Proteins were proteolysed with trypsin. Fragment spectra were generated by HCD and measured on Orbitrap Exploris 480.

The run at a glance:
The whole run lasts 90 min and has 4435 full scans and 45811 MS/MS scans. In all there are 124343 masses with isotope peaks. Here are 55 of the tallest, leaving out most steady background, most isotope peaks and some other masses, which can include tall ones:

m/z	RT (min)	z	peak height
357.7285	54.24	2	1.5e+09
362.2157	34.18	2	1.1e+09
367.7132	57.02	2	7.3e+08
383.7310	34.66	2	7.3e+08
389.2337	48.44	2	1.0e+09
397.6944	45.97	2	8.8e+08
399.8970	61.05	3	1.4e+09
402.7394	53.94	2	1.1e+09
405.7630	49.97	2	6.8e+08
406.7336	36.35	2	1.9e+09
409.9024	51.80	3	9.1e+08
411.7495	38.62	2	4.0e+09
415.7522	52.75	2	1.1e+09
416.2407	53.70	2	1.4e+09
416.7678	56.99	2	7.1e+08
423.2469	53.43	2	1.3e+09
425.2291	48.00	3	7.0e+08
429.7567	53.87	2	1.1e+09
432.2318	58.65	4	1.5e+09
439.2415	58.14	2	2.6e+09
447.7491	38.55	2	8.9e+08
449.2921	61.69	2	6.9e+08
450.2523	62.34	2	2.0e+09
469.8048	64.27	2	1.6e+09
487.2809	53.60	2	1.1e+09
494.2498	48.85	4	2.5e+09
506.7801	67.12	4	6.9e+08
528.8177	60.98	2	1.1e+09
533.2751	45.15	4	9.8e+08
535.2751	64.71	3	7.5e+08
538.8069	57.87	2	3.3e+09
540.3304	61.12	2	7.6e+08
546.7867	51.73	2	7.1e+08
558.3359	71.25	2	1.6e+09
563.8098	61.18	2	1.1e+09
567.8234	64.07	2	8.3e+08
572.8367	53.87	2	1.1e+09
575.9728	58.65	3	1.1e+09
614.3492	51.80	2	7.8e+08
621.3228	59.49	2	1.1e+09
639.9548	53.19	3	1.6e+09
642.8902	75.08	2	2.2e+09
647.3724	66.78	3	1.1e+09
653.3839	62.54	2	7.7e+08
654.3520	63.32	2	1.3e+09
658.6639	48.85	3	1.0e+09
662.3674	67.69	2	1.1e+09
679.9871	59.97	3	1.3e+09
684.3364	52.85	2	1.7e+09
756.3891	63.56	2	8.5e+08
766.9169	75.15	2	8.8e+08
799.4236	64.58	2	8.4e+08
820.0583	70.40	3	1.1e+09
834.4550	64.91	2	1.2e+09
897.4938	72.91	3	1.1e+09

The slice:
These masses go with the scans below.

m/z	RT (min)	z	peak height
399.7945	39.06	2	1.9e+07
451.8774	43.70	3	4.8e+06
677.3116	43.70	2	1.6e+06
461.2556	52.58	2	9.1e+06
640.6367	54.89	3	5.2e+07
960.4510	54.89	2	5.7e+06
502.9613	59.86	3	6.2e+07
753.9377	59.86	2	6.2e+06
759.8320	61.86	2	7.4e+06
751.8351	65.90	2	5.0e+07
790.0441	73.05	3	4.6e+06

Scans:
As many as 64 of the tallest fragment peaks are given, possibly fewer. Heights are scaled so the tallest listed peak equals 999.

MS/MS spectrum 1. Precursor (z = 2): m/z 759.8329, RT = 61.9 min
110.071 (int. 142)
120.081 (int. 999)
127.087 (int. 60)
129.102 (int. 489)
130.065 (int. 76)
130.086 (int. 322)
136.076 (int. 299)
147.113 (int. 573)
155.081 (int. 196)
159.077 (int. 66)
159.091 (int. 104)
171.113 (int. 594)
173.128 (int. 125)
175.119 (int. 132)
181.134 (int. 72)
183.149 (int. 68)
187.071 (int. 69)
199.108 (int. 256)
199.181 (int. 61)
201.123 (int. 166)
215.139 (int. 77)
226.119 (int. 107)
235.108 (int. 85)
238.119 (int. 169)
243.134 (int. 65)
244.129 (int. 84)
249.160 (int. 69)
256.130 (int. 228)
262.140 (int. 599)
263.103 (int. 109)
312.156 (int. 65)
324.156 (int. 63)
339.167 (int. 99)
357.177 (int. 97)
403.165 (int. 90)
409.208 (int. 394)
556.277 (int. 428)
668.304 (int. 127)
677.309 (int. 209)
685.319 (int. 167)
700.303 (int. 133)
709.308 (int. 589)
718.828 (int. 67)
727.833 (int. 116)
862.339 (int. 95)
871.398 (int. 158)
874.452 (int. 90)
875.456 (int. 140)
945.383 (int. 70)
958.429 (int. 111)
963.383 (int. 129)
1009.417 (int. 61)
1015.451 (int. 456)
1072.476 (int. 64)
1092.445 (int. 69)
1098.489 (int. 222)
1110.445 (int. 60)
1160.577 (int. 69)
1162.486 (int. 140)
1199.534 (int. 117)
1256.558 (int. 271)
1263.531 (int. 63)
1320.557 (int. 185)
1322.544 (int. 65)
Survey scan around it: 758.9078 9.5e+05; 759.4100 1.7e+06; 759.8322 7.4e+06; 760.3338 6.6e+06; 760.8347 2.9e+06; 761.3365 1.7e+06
Hits:
1. TPGTM(ox)GSWEFFDK (near certain)
Identified fragments: 120.081 [imm F], 262.140 [y_2], 171.113 [a_2], 709.308 [y_12(2+)], 147.113 [y_1], 129.102 [y_1-H2O], 1015.451 [y_8], 556.277 [y_4], 409.208 [y_3], 130.086 [y_1-NH3], 1256.558 [y_11-CH4SO], 199.108 [b_2], 256.130 [b_3], 1098.489 [y_9-CH4SO], 677.309 [y_12-CH4SO(2+)], 155.081 [int PG], 1320.557 [y_11], 238.119 [b_3-H2O], 685.319 [y_5], 871.398 [y_6], 1162.486 [y_9], 700.303 [y_12-H2O(2+)], 963.383 [b_9], 1199.534 [y_10-CH4SO], 727.833 [p-CH4SO(2+)], 958.429 [y_7], 263.103 [int FD], 159.091 [imm W], 339.167 [b_4-H2O], 357.177 [b_4], 403.165 [int PGTM(ox)], 235.108 [int FD-CO], 244.129 [y_2-H2O], 945.383 [b_9-H2O], 1092.445 [b_10-H2O], 159.077 [int GT], 1263.531 [y_10], 127.087 [int PG-CO]

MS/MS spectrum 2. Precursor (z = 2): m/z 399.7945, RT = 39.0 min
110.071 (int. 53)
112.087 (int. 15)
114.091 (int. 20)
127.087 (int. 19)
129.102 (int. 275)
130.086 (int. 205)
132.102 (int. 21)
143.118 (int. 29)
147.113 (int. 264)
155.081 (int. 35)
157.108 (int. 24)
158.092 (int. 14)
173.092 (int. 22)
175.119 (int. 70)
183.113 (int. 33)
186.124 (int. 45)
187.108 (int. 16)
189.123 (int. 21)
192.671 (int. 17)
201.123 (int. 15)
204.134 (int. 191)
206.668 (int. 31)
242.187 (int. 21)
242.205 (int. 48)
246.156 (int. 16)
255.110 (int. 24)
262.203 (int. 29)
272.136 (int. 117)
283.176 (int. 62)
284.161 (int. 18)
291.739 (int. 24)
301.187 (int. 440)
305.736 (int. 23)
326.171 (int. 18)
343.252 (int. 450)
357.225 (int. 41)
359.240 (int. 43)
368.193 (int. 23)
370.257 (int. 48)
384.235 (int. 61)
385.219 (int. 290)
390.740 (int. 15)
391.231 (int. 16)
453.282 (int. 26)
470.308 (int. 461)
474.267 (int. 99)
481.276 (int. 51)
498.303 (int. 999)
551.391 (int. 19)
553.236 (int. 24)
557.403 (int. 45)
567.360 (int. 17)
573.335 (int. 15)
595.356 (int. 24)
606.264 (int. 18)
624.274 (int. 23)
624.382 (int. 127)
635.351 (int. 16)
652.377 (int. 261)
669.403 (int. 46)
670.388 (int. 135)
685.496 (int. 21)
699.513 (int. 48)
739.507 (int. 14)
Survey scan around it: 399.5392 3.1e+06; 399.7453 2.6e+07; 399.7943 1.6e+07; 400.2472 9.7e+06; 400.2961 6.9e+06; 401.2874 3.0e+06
Hits: unknown
Several fragments fit a peptide of similar m/z: RDILPGK (2+, m/z 399.75): 147.113 [y_1], 204.134 [y_2], 272.136 [b_2], 301.187 [y_3], 385.219 [b_3], 498.303 [b_4], 595.356 [b_5], 652.377 [b_6]

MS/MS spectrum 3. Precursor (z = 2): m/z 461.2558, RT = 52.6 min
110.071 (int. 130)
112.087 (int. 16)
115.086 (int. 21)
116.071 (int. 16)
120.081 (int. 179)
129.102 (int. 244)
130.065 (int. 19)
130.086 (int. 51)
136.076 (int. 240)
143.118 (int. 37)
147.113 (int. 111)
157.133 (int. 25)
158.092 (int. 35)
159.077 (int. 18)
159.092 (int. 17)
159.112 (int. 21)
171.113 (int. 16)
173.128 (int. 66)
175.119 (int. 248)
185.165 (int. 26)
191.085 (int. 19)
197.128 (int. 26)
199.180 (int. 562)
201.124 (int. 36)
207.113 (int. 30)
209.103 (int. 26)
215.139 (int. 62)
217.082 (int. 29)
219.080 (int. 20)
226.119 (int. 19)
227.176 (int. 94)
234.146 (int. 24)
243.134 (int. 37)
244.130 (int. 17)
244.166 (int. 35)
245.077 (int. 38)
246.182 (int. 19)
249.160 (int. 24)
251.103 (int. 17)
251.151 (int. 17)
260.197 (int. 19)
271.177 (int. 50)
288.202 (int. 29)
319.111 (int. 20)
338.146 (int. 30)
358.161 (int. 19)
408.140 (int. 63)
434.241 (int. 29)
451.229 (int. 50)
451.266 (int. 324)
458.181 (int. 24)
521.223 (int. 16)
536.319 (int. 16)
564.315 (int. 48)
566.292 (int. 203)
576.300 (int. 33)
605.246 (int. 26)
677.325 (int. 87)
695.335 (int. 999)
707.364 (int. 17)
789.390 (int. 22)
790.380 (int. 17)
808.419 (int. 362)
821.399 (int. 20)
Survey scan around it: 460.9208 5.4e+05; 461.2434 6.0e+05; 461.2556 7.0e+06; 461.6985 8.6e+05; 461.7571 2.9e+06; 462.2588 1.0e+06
Hits:
1. IIEDYIR (very likely)
Identified fragments: 695.335 [y_5], 199.180 [a_2], 808.419 [y_6], 451.266 [y_3], 175.119 [y_1], 136.076 [imm Y], 566.292 [y_4], 227.176 [b_2], 677.325 [y_5-H2O], 408.140 [int EDY], 215.139 [int IE-CO], 271.177 [y_2-NH3], 245.077 [int ED], 243.134 [int IE], 158.092 [y_1-NH3], 217.082 [int ED-CO], 288.202 [y_2], 434.241 [y_3-NH3], 358.161 [int IED], 112.087 [imm R-NH3], 521.223 [int IEDY]

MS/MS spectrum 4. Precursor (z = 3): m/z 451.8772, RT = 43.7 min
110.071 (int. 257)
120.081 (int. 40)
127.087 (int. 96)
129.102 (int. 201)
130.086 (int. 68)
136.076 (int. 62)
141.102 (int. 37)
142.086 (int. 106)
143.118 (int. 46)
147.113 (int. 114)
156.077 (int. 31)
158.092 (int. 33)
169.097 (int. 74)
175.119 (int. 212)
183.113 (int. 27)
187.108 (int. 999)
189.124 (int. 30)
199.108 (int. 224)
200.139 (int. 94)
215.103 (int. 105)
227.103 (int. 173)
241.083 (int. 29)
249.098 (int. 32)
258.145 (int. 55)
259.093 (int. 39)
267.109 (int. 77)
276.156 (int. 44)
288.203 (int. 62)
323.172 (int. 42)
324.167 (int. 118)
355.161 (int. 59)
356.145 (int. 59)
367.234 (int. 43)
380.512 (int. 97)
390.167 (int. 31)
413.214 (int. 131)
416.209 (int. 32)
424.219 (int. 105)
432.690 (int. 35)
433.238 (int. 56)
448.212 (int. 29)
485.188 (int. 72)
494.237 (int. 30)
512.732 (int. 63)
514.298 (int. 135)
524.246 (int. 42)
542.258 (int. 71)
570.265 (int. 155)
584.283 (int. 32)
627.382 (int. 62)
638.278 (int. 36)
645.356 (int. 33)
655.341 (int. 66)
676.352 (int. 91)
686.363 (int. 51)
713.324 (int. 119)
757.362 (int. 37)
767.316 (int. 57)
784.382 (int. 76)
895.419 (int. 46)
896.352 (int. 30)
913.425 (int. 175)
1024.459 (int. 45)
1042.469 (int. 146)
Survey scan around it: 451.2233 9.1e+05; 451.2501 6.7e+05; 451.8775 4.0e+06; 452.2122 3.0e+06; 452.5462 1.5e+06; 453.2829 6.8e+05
Hits:
1. DVPEEELEHEK (near certain)
Identified fragments: 187.108 [a_2], 110.071 [imm H], 199.108 [int PE-CO], 129.102 [y_1-H2O], 913.425 [y_7], 227.103 [int PE], 570.265 [y_9(2+)], 1042.469 [y_8], 413.214 [y_3], 147.113 [y_1], 215.103 [b_2], 380.512 [y_9(3+)], 267.109 [int EH], 784.382 [y_6], 485.188 [int PEEE], 542.258 [y_4], 130.086 [y_1-NH3], 655.341 [y_5], 512.732 [y_8-H2O(2+)], 356.145 [int PEE], 258.145 [y_2-H2O], 895.419 [y_7-H2O], 1024.459 [y_8-H2O], 276.156 [y_2], 524.246 [y_4-H2O], 259.093 [int EE], 249.098 [int EH-H2O], 241.083 [int EE-H2O], 448.212 [y_7-H2O(2+)]

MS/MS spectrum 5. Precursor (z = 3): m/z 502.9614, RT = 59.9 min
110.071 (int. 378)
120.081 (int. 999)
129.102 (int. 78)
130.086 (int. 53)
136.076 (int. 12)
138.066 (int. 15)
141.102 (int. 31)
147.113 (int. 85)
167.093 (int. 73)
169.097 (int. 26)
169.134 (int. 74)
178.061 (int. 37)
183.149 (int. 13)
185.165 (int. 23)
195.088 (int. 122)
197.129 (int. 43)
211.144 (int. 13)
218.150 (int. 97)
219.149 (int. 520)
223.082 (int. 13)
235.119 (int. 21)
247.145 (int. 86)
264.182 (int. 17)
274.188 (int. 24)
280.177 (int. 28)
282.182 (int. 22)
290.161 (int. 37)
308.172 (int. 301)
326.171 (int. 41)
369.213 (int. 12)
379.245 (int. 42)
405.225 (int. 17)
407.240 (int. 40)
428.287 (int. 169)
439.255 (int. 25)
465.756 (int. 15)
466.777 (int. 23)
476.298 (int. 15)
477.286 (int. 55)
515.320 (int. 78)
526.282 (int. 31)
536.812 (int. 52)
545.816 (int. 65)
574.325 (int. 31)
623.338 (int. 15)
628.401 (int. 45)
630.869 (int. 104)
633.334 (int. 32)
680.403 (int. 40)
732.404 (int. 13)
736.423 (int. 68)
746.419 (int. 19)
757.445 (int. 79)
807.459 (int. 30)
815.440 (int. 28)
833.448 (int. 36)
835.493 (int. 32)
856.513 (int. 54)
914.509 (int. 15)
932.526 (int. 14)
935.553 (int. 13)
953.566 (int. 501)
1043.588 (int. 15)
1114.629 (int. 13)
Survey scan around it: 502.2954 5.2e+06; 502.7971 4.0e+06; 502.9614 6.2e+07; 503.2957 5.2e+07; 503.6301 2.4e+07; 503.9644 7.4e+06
Hits:
1. FVIGHPVEISPLAK (near certain)
Identified fragments: 120.081 [imm F], 219.149 [a_2], 953.566 [y_9], 110.071 [imm H], 308.172 [int IGH], 428.287 [y_4], 195.088 [int GH], 630.869 [y_12(2+)], 218.150 [y_2], 247.145 [b_2], 147.113 [y_1], 757.445 [y_7], 129.102 [y_1-H2O], 515.320 [y_5], 169.134 [int PV-CO], 167.093 [int GH-CO], 545.816 [y_10(2+)], 477.286 [y_9(2+)], 856.513 [y_8], 130.086 [y_1-NH3], 536.812 [y_10-H2O(2+)], 628.401 [y_6], 197.129 [int PV], 326.171 [int PVE], 680.403 [y_13(2+)], 407.240 [int VIGH], 574.325 [y_11(2+)], 439.255 [int PVEI], 282.182 [int PLA], 235.119 [int HP], 405.225 [int IGHP], 623.338 [int PVEISP], 935.553 [y_9-H2O], 183.149 [int PL-CO], 211.144 [int PL], 369.213 [int SPLA]

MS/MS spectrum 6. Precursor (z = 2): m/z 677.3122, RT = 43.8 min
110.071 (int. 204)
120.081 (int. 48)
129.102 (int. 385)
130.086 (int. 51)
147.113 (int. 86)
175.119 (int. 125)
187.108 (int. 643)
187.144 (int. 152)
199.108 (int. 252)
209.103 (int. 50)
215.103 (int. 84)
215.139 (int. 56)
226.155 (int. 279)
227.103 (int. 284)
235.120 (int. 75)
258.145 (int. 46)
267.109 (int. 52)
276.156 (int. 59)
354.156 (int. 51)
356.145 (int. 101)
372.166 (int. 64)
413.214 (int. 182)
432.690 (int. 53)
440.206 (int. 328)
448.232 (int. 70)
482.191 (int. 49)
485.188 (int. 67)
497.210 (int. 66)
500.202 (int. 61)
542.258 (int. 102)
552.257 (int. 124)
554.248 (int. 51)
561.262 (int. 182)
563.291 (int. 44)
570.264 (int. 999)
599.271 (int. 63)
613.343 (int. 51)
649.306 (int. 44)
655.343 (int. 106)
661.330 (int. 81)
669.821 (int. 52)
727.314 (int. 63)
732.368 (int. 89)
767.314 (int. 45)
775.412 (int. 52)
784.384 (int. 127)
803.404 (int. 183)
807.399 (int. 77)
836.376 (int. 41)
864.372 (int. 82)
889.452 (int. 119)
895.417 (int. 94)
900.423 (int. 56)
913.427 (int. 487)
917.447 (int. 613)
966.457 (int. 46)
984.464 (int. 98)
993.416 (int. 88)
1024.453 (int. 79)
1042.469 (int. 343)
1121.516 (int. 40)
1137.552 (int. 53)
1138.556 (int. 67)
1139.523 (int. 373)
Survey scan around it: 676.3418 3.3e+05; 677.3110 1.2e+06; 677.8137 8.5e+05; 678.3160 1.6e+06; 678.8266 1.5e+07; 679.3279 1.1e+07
Same neutral mass as scan 4, at another charge and at about the same time. Shared peaks include that scan's y_2, y_3, y_4, y_5, y_6, y_7, y_8 and y_9(2+).
Hits:
1. DVPEEELEHEK (near certain)
Identified fragments: 570.264 [y_9(2+)], 187.108 [a_2], 913.427 [y_7], 129.102 [y_1-H2O], 1139.523 [y_9], 1042.469 [y_8], 227.103 [int PE], 199.108 [int PE-CO], 110.071 [imm H], 413.214 [y_3], 561.262 [y_9-H2O(2+)], 784.384 [y_6], 655.343 [y_5], 542.258 [y_4], 356.145 [int PEE], 895.417 [y_7-H2O], 147.113 [y_1], 215.103 [b_2], 1024.453 [y_8-H2O], 485.188 [int PEEE], 727.314 [int PEEELE], 276.156 [y_2], 267.109 [int EH], 130.086 [y_1-NH3], 258.145 [y_2-H2O], 1121.516 [y_9-H2O]

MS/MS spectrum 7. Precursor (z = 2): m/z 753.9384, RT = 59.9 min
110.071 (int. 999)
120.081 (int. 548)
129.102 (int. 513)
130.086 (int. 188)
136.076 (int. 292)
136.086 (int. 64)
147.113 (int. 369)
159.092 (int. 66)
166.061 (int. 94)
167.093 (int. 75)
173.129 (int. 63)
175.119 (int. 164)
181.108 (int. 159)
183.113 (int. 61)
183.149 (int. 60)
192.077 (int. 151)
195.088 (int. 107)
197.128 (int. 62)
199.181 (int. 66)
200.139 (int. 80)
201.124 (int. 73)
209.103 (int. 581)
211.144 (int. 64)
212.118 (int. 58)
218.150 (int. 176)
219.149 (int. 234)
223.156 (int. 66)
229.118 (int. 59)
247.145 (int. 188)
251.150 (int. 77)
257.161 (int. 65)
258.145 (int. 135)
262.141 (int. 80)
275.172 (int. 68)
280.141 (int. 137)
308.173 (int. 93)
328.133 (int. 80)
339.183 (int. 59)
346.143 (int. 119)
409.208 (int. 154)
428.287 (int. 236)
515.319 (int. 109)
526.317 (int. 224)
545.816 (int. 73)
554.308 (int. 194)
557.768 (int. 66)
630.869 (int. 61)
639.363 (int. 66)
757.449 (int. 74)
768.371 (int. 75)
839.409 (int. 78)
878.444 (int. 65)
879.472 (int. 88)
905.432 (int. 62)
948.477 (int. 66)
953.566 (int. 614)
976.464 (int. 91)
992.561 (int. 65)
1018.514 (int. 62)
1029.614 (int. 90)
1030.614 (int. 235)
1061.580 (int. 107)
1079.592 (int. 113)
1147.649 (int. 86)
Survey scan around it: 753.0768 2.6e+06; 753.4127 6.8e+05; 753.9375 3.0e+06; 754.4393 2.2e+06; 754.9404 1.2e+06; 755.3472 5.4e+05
The same neutral mass as scan 5, at another charge and at about the same time. Recurring here: that scan's y_1, y_2, y_4, y_5, y_7, y_9, y_10(2+) and y_12(2+).
Hits:
1. FVIGHPVEISPLAK (near certain)
Identified fragments: 110.071 [imm H], 953.566 [y_9], 120.081 [imm F], 129.102 [y_1-H2O], 147.113 [y_1], 428.287 [y_4], 219.149 [a_2], 526.317 [a_5], 554.308 [b_5], 130.086 [y_1-NH3], 247.145 [b_2], 218.150 [y_2], 1079.592 [b_10], 515.319 [y_5], 195.088 [int GH], 1061.580 [b_10-H2O], 308.173 [int IGH], 879.472 [b_8], 1147.649 [y_11], 200.139 [y_2-H2O], 167.093 [int GH-CO], 757.449 [y_7], 545.816 [y_10(2+)], 201.124 [y_2-NH3], 992.561 [b_9], 211.144 [int PL], 197.128 [int PV], 630.869 [y_12(2+)], 183.149 [int PL-CO], 229.118 [int VE]

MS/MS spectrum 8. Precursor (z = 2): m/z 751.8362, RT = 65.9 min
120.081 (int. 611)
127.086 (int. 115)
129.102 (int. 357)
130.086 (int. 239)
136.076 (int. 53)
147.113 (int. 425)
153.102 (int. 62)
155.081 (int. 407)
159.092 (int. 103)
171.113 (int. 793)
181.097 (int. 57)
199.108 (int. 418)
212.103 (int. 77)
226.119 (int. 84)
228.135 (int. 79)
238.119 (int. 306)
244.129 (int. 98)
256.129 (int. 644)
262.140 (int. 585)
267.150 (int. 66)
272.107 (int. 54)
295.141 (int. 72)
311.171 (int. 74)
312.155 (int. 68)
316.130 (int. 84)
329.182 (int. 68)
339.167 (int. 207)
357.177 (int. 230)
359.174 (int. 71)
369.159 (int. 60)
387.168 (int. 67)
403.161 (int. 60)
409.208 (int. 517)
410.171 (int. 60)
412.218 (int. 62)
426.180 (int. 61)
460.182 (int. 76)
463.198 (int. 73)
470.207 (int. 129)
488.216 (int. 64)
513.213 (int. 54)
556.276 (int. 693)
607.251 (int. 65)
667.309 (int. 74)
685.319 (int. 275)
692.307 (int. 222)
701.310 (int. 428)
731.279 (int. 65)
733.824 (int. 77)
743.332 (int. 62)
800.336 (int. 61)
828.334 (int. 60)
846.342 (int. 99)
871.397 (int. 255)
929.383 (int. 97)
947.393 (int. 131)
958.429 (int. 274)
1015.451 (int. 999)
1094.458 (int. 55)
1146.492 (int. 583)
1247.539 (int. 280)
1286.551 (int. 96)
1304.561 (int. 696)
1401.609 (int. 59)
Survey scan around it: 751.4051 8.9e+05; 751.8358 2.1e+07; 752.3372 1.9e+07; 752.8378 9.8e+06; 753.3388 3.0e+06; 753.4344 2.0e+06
Against scan 1, the neutral mass is about 15.99 Da lighter. The peaks in common include scan 1's y_1, y_2, y_3, y_4, y_5, y_6, y_7 and y_8. Shifted by that mass, divided by the ion's charge: that scan's b_9 to 947.393, y_9 to 1146.492, y_10 to 1247.539, y_11 to 1304.561, y_12(2+) to 701.310.
Hits:
1. TPGTMGSWEFFDK (near certain)
Identified fragments: 1015.451 [y_8], 171.113 [a_2], 1304.561 [y_11], 556.276 [y_4], 256.129 [b_3], 120.081 [imm F], 262.140 [y_2], 1146.492 [y_9], 409.208 [y_3], 701.310 [y_12(2+)], 147.113 [y_1], 199.108 [b_2], 155.081 [int PG], 129.102 [y_1-H2O], 238.119 [b_3-H2O], 1247.539 [y_10], 685.319 [y_5], 958.429 [y_7], 871.397 [y_6], 130.086 [y_1-NH3], 357.177 [b_4], 692.307 [y_12-H2O(2+)], 339.167 [b_4-H2O], 947.393 [b_9], 470.207 [b_5-H2O], 127.086 [int PG-CO], 159.092 [imm W], 244.129 [y_2-H2O], 929.383 [b_9-H2O], 1286.551 [y_11-H2O], 316.130 [int WE], 228.135 [a_3], 460.182 [int GSWE], 667.309 [y_5-H2O], 463.198 [int WEF], 295.141 [int FF], 329.182 [a_4], 387.168 [int PGTM], 267.150 [int FF-CO], 488.216 [b_5], 800.336 [b_8-H2O], 410.171 [int FFD], 403.161 [int SWE], 1401.609 [y_12], 181.097 [b_2-H2O], 1094.458 [b_10]

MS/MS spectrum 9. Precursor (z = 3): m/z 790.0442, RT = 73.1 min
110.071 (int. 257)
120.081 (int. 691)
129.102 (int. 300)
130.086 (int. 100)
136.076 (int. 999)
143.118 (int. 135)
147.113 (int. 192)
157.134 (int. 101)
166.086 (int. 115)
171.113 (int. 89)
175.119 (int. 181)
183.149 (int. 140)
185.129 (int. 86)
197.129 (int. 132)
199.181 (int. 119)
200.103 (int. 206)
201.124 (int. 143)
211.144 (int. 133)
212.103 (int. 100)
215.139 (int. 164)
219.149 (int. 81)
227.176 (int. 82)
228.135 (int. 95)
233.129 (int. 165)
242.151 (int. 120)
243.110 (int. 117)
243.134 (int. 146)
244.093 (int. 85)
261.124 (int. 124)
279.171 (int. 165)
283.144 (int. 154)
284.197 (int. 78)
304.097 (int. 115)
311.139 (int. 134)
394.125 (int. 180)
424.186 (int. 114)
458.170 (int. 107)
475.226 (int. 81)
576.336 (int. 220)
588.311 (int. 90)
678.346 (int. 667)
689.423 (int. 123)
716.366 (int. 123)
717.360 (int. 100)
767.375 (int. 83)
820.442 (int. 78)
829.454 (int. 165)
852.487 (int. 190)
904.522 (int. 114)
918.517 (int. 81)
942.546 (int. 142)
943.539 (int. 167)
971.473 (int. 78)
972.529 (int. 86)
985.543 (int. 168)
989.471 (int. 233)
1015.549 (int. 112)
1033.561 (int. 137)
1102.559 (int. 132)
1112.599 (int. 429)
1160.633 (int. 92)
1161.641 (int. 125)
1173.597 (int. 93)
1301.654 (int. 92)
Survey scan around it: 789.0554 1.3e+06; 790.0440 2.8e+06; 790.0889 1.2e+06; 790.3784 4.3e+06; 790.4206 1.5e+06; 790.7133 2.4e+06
Hits:
1. DDYISFANC(cam)GLPYYIGGTITK (very likely)
Identified fragments: 136.076 [imm Y], 120.081 [imm F], 1112.599 [y_10], 129.102 [y_1-H2O], 576.336 [y_6], 147.113 [y_1], 852.487 [y_8], 394.125 [b_3], 689.423 [y_7], 424.186 [int PYY], 1015.549 [y_9], 130.086 [y_1-NH3], 228.135 [int IGG]
Likely also present: NQILNLTTDNANILLQIDNAR (3+, m/z 789.76): 175.119 [y_1], 243.110 [b_2], 475.226 [y_4], 588.311 [y_5], 716.366 [y_6], 829.454 [y_7]

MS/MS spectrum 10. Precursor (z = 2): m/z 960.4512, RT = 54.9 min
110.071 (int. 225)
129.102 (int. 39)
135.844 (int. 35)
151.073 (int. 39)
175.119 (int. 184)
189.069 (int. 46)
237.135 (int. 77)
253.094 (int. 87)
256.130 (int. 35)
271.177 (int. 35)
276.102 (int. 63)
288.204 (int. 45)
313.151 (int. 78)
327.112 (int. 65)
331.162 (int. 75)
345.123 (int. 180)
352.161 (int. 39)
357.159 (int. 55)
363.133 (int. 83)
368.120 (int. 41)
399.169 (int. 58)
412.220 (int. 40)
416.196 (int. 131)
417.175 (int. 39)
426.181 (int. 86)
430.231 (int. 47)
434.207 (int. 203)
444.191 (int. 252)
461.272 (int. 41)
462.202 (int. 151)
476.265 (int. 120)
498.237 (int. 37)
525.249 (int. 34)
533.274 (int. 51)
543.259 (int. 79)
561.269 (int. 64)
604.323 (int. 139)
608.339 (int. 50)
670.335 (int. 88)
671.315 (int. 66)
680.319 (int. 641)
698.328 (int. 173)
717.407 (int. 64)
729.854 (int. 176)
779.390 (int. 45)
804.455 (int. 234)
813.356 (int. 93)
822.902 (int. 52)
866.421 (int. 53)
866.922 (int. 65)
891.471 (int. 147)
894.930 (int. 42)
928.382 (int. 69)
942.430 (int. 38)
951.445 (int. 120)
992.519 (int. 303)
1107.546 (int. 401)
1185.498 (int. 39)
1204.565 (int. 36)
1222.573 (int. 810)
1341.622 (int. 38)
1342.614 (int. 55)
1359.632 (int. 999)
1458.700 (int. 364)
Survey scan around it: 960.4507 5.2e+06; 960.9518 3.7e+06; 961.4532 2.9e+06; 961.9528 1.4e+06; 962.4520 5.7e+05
Hits:
1. MGSSVVHDDTSSIQGMIR (near certain)
Identified fragments: 1359.632 [y_12], 1222.573 [y_11], 680.319 [y_12(2+)], 1107.546 [y_10], 1458.700 [y_13], 992.519 [y_9], 444.191 [b_5-H2O], 110.071 [imm H], 434.207 [a_5], 175.119 [y_1], 345.123 [b_4-H2O], 729.854 [y_13(2+)], 698.328 [b_7], 462.202 [b_5], 891.471 [y_8], 604.323 [y_5], 951.445 [p-H2O(2+)], 476.265 [y_4], 813.356 [b_8], 670.335 [a_7], 253.094 [int HD], 363.133 [b_4], 543.259 [b_6-H2O], 237.135 [int VH], 331.162 [int GSSV], 928.382 [b_9], 671.315 [y_12-H2O(2+)], 866.922 [y_16(2+)+i], 717.407 [y_6], 561.269 [b_6], 276.102 [b_3], 1342.614 [y_12-NH3], 866.421 [y_16(2+)], 822.902 [y_15(2+)], 533.274 [a_6], 189.069 [b_2], 288.204 [y_2], 779.390 [y_14(2+)], 894.930 [y_17(2+)], 368.120 [int HDD], 352.161 [int VHD], 1341.622 [y_12-H2O], 1204.565 [y_11-H2O], 271.177 [y_2-NH3]

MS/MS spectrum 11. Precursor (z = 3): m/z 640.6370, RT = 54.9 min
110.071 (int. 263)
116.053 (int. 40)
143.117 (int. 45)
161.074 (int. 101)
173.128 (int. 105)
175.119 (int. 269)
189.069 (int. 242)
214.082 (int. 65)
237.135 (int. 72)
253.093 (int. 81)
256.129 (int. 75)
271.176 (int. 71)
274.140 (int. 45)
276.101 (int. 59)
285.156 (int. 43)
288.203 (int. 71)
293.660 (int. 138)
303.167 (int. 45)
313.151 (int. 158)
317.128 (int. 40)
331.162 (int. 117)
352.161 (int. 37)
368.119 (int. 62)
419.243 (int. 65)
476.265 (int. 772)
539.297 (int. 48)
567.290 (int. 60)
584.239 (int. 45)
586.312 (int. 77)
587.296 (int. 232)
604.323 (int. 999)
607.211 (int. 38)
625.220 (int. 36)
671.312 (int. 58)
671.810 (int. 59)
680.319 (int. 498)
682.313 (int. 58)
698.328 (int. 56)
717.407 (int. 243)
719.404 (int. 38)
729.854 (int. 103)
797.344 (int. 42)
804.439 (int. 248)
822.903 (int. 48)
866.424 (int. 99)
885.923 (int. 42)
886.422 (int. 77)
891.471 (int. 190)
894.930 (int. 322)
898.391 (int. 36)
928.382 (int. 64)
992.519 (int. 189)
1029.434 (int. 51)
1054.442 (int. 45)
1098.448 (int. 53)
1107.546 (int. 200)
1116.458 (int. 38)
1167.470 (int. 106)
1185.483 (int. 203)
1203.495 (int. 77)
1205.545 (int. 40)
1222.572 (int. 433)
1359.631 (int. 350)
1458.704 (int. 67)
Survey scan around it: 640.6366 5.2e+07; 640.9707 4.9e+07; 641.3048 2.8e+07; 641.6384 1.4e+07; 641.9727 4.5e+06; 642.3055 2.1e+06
Same neutral mass as scan 10, in a different charge state and at about the same time. The peaks in common include scan 10's y_11, y_12, y_12(2+), y_13, y_13(2+), y_15(2+), y_16(2+) and y_17(2+).
Hits:
1. MGSSVVHDDTSSIQGMIR (near certain)
Identified fragments: 604.323 [y_5], 476.265 [y_4], 680.319 [y_12(2+)], 1222.572 [y_11], 1359.631 [y_12], 894.930 [y_17(2+)], 175.119 [y_1], 110.071 [imm H], 804.439 [y_7], 717.407 [y_6], 189.069 [b_2], 587.296 [y_5-NH3], 1185.483 [b_12-H2O], 1107.546 [y_10], 891.471 [y_8], 992.519 [y_9], 331.162 [int GSSV], 729.854 [y_13(2+)], 161.074 [a_2], 866.424 [y_16(2+)], 253.093 [int HD], 886.422 [y_17-NH3(2+)], 1203.495 [b_12], 256.129 [int SSV-H2O], 237.135 [int VH], 288.203 [y_2], 271.176 [y_2-NH3], 1458.704 [y_13], 419.243 [y_3], 928.382 [b_9], 368.119 [int HDD], 276.101 [b_3], 671.810 [y_12-NH3(2+)], 671.312 [y_12-H2O(2+)], 698.328 [b_7], 1098.448 [b_11-H2O], 1029.434 [b_10], 822.903 [y_15(2+)], 274.140 [int SSV], 885.923 [y_17-H2O(2+)], 317.128 [int QGM], 1205.545 [y_11-NH3], 1116.458 [b_11], 352.161 [int VHD]

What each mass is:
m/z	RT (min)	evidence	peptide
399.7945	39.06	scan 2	unassigned
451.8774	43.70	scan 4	DVPEEELEHEK
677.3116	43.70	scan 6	DVPEEELEHEK
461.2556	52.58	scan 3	IIEDYIR
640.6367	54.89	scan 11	MGSSVVHDDTSSIQGMIR
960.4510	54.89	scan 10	MGSSVVHDDTSSIQGMIR
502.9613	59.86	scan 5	FVIGHPVEISPLAK
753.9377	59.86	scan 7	FVIGHPVEISPLAK
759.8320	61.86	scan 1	TPGTM(ox)GSWEFFDK
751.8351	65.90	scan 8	TPGTMGSWEFFDK
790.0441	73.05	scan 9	DDYISFANC(cam)GLPYYIGGTITK